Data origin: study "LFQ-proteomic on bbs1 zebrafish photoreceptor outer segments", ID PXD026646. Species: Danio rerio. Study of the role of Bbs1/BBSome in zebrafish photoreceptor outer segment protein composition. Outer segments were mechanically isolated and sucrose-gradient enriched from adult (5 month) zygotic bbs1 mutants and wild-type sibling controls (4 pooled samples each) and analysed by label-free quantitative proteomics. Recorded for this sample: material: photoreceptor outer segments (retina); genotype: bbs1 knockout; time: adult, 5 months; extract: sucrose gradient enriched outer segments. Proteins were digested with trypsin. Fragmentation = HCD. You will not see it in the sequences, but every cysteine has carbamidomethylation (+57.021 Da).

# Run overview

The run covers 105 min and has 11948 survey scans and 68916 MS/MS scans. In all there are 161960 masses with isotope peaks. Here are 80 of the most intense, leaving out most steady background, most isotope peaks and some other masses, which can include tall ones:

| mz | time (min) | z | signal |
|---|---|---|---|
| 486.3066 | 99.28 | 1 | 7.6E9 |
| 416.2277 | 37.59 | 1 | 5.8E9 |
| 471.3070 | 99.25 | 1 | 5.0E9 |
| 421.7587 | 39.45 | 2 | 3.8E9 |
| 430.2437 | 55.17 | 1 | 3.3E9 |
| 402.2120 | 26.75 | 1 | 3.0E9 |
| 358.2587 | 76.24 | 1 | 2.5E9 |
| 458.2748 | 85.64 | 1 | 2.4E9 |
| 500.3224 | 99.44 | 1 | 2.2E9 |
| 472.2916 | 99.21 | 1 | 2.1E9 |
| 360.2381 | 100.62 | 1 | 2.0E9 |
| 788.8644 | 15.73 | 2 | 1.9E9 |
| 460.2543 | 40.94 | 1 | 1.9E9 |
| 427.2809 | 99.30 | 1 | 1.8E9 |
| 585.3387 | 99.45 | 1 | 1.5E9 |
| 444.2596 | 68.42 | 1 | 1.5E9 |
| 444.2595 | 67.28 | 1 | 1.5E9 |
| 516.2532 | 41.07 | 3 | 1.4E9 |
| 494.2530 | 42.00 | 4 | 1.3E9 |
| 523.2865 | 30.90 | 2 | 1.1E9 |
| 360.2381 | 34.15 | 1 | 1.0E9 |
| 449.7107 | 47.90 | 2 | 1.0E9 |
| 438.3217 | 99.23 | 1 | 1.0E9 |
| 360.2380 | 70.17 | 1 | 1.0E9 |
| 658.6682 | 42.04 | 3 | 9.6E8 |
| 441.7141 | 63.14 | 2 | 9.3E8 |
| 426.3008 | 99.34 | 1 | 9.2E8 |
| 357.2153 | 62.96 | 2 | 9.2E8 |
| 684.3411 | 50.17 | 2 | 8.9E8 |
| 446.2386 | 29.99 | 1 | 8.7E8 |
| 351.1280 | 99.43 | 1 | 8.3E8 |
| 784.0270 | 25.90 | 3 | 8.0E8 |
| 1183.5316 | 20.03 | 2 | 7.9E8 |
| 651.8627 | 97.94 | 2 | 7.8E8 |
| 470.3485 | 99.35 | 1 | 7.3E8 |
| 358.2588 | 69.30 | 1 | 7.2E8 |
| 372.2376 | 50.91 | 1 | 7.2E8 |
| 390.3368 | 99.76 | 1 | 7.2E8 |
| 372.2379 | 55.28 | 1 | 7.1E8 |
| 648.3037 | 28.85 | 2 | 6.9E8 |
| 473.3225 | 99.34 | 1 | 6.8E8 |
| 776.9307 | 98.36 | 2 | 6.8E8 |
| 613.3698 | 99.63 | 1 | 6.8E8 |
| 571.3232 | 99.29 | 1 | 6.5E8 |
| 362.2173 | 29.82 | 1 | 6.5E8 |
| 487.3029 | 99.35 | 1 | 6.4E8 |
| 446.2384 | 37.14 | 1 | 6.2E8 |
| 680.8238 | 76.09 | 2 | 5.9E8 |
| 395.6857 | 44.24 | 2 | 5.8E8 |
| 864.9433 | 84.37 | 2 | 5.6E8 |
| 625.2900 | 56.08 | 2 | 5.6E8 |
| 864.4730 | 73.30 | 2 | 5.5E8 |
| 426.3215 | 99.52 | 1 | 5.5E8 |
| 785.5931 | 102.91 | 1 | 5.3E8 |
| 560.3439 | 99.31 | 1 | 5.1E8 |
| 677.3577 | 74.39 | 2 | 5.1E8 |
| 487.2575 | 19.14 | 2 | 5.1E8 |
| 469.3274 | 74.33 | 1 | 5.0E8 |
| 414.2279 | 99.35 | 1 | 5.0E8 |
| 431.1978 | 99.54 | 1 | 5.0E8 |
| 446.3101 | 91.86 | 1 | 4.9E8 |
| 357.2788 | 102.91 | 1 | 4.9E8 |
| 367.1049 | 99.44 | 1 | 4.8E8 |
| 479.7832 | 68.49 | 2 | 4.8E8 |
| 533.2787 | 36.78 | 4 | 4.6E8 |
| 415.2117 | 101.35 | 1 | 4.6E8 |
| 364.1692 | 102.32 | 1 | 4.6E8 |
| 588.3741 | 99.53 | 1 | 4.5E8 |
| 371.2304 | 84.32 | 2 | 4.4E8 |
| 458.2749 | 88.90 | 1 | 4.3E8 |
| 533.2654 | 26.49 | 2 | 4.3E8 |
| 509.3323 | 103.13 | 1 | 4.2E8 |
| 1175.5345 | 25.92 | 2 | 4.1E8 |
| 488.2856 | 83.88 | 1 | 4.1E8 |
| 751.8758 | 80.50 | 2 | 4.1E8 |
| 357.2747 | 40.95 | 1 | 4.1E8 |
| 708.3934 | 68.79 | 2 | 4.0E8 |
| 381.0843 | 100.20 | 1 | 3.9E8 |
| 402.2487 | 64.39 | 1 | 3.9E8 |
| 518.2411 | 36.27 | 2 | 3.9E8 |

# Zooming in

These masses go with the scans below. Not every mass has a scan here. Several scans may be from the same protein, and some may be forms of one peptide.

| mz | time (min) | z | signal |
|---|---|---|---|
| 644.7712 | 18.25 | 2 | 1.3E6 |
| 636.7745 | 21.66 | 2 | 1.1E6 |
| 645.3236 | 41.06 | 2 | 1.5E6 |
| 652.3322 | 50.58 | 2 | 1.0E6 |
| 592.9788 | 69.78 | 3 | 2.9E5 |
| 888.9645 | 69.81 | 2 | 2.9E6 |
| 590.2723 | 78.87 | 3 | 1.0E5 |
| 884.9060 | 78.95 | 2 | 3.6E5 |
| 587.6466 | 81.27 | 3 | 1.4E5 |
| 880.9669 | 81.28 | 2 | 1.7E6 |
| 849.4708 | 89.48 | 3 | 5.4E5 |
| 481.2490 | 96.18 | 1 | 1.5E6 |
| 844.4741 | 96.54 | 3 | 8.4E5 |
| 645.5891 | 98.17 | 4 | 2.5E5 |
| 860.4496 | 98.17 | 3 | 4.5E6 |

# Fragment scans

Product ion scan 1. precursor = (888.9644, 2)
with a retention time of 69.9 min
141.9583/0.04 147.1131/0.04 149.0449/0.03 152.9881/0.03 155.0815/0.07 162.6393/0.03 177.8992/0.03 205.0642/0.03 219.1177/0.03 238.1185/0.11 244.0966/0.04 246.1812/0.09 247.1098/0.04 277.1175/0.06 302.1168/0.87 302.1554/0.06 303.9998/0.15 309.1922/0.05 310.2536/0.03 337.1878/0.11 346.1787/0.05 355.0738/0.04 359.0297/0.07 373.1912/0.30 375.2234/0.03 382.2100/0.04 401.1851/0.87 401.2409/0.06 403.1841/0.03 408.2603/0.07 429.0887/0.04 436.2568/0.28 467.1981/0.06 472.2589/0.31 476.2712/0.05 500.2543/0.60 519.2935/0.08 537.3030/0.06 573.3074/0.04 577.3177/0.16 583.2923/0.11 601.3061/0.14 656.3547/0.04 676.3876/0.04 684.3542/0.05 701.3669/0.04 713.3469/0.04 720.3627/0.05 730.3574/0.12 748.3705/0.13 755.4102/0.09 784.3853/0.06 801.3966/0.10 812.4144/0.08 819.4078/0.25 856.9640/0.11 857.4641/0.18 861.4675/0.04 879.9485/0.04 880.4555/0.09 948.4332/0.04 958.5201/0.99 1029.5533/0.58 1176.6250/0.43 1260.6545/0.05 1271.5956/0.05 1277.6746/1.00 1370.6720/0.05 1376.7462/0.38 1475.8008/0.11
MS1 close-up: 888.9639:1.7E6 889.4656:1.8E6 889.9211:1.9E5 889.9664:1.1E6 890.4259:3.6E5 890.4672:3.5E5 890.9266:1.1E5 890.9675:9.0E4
Candidate sequences:
* PGM[Oxidation]VVTFAPANVTTEVK: confident
Identified fragments: 147.11 (y1+); 155.08 (b2+); 205.06 (internal GM[Oxidation]); 219.12 (internal M[Oxidation]V-CO); 238.12 (b3-CH4SO+); 246.18 (y2+); 247.11 (internal M[Oxidation]V); 302.12 (b3+); 337.19 (b4-CH4SO+); 346.18 (internal M[Oxidation]VV); 373.19 (a4+); 375.22 (y3+); 382.21 (internal PANV); 401.19 (b4+); 436.26 (b5-CH4SO+); 472.26 (a5+); 476.27 (y4+); 500.25 (b5+); 537.30 (b6-CH4SO+); 573.31 (a6+); 577.32 (y5+); 583.29 (b6-H2O+); 601.31 (b6+); 676.39 (y6+); 730.36 (b7-H2O+); 748.37 (b7+); 755.41 (b8-CH4SO+); 801.40 (b8-H2O+); 819.41 (b8+); 856.96 (precursor-CH4SO++); 857.46 (precursor-CH4SO++ 13C); 861.47 (y8+); 880.46 (precursor-NH3++); 958.52 (y9+); 1029.55 (y10+); 1176.63 (y11+); 1260.65 (y12-NH3+); 1277.67 (y12+); 1376.75 (y13+); 1475.80 (y14+)

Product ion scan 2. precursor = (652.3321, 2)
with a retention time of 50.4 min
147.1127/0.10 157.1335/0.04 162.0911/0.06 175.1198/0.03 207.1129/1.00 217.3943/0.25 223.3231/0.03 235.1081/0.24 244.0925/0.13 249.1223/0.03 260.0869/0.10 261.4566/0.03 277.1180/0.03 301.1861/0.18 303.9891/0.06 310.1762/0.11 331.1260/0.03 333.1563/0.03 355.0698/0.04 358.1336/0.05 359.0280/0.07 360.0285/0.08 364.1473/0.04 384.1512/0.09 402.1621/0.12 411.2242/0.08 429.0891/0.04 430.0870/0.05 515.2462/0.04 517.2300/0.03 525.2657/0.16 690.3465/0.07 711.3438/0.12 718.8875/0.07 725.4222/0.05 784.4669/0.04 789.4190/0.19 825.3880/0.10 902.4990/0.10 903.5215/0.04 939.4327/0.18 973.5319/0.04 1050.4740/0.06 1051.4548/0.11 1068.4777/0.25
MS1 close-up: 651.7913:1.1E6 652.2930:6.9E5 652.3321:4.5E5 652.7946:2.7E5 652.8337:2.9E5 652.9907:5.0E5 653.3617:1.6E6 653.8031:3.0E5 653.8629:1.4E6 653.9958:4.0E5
Candidate sequences:
* SGDAAIVEM[Oxidation]IPGK: confident
Identified fragments: 147.11 (y1+); 244.09 (internal GDA); 260.09 (b3+); 301.19 (y3+); 331.13 (b4+); 384.15 (b5-H2O+); 402.16 (b5+); 515.25 (b6+); 690.35 (y6+); 725.42 (y7-CH4SO+); 789.42 (y7+); 902.50 (y8+); 973.53 (y9+)

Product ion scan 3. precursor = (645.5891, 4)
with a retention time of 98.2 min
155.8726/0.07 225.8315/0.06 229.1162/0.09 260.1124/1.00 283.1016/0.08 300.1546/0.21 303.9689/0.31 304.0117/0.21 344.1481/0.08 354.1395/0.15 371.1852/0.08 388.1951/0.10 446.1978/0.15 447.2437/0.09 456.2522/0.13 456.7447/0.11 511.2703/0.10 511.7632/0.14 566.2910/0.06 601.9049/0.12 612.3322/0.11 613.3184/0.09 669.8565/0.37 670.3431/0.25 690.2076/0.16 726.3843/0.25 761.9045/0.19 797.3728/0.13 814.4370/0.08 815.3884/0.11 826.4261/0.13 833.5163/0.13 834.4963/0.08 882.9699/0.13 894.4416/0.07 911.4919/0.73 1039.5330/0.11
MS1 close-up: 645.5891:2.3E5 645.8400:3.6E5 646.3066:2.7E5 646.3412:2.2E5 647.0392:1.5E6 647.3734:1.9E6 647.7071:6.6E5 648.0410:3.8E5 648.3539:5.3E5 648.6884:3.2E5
Candidate sequences:
* EGNAAGTTLLEALDAIQPPTRPTDK: fairly confident
Identified fragments: 229.12 (internal LD); 283.10 (b3-H2O+); 300.15 (y5-NH3++); 354.14 (b4-H2O+); 447.24 (y8-H2O++); 456.25 (y8++); 511.27 (y9-H2O++); 511.76 (y9-NH3++); 612.33 (y11++); 613.32 (y24++++); 669.86 (y12++); 726.38 (y13++); 761.90 (y14++); 797.37 (b9-H2O+); 814.44 (y7+); 815.39 (b9+); 826.43 (y15++); 882.97 (y16++); 911.49 (y8+); 1039.53 (y9+)

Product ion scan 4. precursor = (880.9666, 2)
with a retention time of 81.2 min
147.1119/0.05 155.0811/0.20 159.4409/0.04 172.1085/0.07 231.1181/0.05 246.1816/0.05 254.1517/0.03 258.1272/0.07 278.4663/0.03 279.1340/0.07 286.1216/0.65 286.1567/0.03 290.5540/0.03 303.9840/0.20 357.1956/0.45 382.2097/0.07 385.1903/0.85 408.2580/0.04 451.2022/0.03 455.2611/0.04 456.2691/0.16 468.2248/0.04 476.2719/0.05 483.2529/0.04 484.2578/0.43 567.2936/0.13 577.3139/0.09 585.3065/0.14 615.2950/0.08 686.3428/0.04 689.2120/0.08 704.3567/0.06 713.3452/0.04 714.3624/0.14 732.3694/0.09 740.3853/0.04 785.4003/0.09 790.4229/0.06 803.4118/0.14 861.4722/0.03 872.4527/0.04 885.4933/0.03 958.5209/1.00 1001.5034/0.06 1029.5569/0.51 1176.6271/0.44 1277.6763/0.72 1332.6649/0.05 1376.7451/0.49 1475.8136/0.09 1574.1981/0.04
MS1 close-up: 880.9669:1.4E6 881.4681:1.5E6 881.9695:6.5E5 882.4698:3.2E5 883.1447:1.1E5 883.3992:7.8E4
Relative to scan 1, the neutral mass is about 16.00 Da lighter. Recurring here: that scan's y5+, y8+, y9+, y10+, y11+, y12+, y13+ and y14+. Moved by the same mass: scan 1's b3+ to 286.12, b4+ to 385.19, b5+ to 484.26, b6+ to 585.31, b7+ to 732.37.
Candidate sequences:
* PGMVVTFAPANVTTEVK: confident
Identified fragments: 147.11 (y1+); 155.08 (b2+); 231.12 (internal MV); 246.18 (y2+); 258.13 (a3+); 286.12 (b3+); 357.20 (a4+); 382.21 (internal PANV); 385.19 (b4+); 476.27 (y4+); 483.25 (internal PANVT); 484.26 (b5+); 567.29 (b6-H2O+); 577.31 (y5+); 585.31 (b6+); 714.36 (b7-H2O+); 732.37 (b7+); 785.40 (b8-H2O+); 790.42 (y7+); 803.41 (b8+); 861.47 (y8+); 872.45 (precursor-NH3++); 958.52 (y9+); 1029.56 (y10+); 1176.63 (y11+); 1277.68 (y12+); 1376.75 (y13+); 1475.81 (y14+)

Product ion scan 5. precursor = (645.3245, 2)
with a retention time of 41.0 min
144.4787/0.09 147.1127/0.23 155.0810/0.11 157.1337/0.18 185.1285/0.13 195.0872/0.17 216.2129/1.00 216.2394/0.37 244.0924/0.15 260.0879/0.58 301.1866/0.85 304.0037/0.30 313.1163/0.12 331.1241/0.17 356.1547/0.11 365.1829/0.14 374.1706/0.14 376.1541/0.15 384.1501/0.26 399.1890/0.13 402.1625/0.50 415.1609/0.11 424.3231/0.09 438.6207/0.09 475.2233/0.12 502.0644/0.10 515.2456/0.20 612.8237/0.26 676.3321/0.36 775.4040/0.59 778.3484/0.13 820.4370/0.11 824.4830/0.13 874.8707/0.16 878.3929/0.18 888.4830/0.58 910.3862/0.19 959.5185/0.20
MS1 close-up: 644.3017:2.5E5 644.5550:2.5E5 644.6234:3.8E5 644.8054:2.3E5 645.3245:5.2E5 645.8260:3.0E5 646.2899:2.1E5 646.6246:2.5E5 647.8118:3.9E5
Candidate sequences:
* SGDAAIVDM[Oxidation]IPGK: leaning
* SGDAAIVEM[Oxidation]VPGK: doubtful
Identified fragments (top candidate): 147.11 (y1+); 155.08 (internal PG); 157.13 (internal AI-CO); 185.13 (internal AI); 244.09 (internal GDA); 260.09 (b3+); 301.19 (y3+); 313.12 (b4-H2O+); 331.12 (b4+); 376.15 (internal DM[Oxidation]I); 384.15 (b5-H2O+); 402.16 (b5+); 475.22 (internal IVDM[Oxidation]); 515.25 (b6+); 676.33 (y6+); 775.40 (y7+); 824.48 (y8-CH4SO+); 888.48 (y8+); 959.52 (y9+)

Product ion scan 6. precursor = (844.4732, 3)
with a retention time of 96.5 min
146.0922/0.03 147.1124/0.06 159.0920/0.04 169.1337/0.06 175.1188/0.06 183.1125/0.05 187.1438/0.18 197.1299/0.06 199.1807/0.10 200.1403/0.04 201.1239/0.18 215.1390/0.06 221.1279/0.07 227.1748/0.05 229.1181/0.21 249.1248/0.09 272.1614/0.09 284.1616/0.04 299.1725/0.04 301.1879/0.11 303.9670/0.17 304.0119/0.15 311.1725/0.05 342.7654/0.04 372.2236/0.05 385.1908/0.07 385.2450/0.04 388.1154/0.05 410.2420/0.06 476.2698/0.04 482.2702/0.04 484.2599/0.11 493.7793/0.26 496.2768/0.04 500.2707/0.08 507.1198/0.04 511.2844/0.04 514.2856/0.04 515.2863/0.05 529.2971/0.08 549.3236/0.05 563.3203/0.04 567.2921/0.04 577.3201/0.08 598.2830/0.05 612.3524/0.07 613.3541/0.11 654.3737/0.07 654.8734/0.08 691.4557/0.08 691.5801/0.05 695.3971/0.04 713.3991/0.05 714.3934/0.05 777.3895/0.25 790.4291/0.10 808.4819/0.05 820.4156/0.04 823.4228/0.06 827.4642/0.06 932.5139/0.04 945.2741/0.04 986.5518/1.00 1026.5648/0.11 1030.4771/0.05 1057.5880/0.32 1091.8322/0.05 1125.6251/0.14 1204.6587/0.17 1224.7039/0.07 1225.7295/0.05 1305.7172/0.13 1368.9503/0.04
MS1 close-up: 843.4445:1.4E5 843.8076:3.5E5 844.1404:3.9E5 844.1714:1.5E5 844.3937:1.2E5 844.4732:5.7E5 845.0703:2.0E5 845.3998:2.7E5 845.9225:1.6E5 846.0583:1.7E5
Candidate sequences:
* VETGLLKPGMVVTFAPVNVTTEVK as its M+2 isotope: confident
Identified fragments: 147.11 (y1+); 169.13 (internal PV-CO); 197.13 (internal PV); 199.18 (internal LL-CO); 201.12 (a2+); 221.13 (internal TF-CO); 227.17 (internal LL); 229.12 (b2+); 249.12 (internal TF); 272.16 (internal TGL); 311.17 (internal PVN); 385.19 (internal PGMV); 385.25 (internal TGLL); 410.24 (internal PVNV); 476.27 (y4+); 484.26 (internal PGMVV); 493.78 (y9++); 500.27 (b5+); 511.28 (internal PVNVT); 529.30 (y10++); 563.32 (b11++); 577.32 (y5+); 613.35 (b6+); 654.37 (b13-H2O++); 654.87 (b13-H2O++ 13C); 790.43 (y7+); 986.55 (y9+); 1026.56 (b10+); 1057.59 (y10+); 1125.63 (b11+); 1204.66 (y11+); 1224.70 (b12+)

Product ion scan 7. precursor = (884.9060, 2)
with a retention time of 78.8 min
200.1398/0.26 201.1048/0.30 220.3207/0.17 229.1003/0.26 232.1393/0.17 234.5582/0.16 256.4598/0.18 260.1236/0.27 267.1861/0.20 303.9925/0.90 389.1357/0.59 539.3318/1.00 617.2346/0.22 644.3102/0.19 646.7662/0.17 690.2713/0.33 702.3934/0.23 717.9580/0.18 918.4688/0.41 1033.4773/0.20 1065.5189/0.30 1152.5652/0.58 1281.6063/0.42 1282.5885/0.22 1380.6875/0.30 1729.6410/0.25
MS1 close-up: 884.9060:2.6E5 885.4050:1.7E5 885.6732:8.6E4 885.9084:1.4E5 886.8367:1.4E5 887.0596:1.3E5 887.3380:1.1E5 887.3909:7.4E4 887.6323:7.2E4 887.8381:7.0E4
Candidate sequences:
* PMCVESFSEYPPLGR: confident
Identified fragments: 201.10 (a2+); 229.10 (b2+); 232.14 (y2+); 389.14 (b3+); 539.33 (y5+); 617.23 (b5+); 702.39 (y6+); 918.47 (y8+); 1065.52 (y9+); 1152.57 (y10+); 1281.61 (y11+); 1380.69 (y12+)

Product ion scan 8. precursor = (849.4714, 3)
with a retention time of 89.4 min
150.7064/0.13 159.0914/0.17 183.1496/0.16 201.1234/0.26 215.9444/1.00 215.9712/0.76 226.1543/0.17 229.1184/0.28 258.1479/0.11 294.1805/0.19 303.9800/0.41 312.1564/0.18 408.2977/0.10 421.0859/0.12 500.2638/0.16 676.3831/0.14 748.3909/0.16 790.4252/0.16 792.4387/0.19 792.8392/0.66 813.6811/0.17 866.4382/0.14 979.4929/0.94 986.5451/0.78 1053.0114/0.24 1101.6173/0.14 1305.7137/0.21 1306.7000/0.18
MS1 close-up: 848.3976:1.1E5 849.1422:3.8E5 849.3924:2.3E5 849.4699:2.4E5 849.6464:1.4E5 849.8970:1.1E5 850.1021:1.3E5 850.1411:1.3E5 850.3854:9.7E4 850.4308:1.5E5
Candidate sequences:
* VETGLLKPGM[Oxidation]VVTFAPVNVTTEVK as its M+1 isotope: fairly confident
Identified fragments: 201.12 (a2+); 229.12 (b2+); 312.16 (b3-H2O+); 500.26 (b5+); 676.38 (y6+); 790.43 (y7+); 986.55 (y9+); 1305.71 (y12+)

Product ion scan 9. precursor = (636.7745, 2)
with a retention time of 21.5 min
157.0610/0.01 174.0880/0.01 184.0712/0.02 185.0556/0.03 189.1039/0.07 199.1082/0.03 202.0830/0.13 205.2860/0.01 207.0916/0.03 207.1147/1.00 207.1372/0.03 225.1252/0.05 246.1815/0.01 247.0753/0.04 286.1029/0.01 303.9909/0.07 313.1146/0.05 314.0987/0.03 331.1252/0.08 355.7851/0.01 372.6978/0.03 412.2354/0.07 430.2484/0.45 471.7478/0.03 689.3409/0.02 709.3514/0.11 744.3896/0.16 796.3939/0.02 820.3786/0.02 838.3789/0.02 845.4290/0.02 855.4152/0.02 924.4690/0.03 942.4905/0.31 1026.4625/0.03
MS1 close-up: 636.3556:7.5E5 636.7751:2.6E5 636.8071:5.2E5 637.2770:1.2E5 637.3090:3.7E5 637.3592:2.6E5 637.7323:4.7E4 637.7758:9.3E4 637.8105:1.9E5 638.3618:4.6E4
Candidate sequences:
* MDSTEPSYSQK: fairly confident
Identified fragments: 247.08 (b2+); 709.35 (y6+); 820.38 (y7-H2O+); 838.38 (y7+); 1026.46 (y9+)

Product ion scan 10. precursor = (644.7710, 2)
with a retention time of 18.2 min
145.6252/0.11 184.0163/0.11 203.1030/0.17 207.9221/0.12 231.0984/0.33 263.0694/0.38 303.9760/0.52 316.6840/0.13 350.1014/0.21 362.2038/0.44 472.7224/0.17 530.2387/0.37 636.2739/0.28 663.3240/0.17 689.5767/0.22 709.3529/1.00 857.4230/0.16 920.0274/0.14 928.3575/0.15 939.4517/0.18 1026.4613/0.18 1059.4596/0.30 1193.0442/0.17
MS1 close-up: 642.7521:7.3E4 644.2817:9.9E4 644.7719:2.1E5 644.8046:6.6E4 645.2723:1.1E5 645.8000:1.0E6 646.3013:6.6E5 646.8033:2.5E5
Candidate sequences:
* M[Oxidation]DSTEPSYSQK: fairly confident
Identified fragments: 263.07 (b2+); 350.10 (b3+); 362.20 (y3+); 709.35 (y6+)

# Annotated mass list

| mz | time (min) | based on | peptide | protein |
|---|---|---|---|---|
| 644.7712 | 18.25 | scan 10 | M[Oxidation]DSTEPSYSQK | a variant or close relative of eef1a |
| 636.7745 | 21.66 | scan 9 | MDSTEPSYSQK | a variant or close relative of eef1a |
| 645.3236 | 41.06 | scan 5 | SGDAAIVDM[Oxidation]IPGK (uncertain) | - |
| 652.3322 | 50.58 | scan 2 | SGDAAIVEM[Oxidation]IPGK | a variant or close relative of eef1a |
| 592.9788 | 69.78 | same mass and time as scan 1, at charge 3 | PGM[Oxidation]VVTFAPANVTTEVK | eef1a |
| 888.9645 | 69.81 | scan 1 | PGM[Oxidation]VVTFAPANVTTEVK | eef1a |
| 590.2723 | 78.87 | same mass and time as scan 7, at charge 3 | PMCVESFSEYPPLGR | a variant or close relative of eef1a |
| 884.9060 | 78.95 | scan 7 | PMCVESFSEYPPLGR | a variant or close relative of eef1a |
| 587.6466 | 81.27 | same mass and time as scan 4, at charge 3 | PGMVVTFAPANVTTEVK | eef1a |
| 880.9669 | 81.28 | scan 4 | PGMVVTFAPANVTTEVK | eef1a |
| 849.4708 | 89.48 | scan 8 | VETGLLKPGM[Oxidation]VVTFAPVNVTTEVK as its M+1 isotope | a variant or close relative of eef1a |
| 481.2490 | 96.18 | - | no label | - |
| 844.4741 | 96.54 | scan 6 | VETGLLKPGMVVTFAPVNVTTEVK as its M+2 isotope | a variant or close relative of eef1a |
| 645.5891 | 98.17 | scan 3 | EGNAAGTTLLEALDAIQPPTRPTDK | a variant or close relative of eef1a |
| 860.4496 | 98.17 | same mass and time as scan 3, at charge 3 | EGNAAGTTLLEALDAIQPPTRPTDK | a variant or close relative of eef1a |

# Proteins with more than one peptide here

- Scans 1, 2, 3, 4, 6, 7, 8, 9 and 10: 6 peptides of Elongation factor 1-alpha (eef1a, Q92005) or of its close relatives.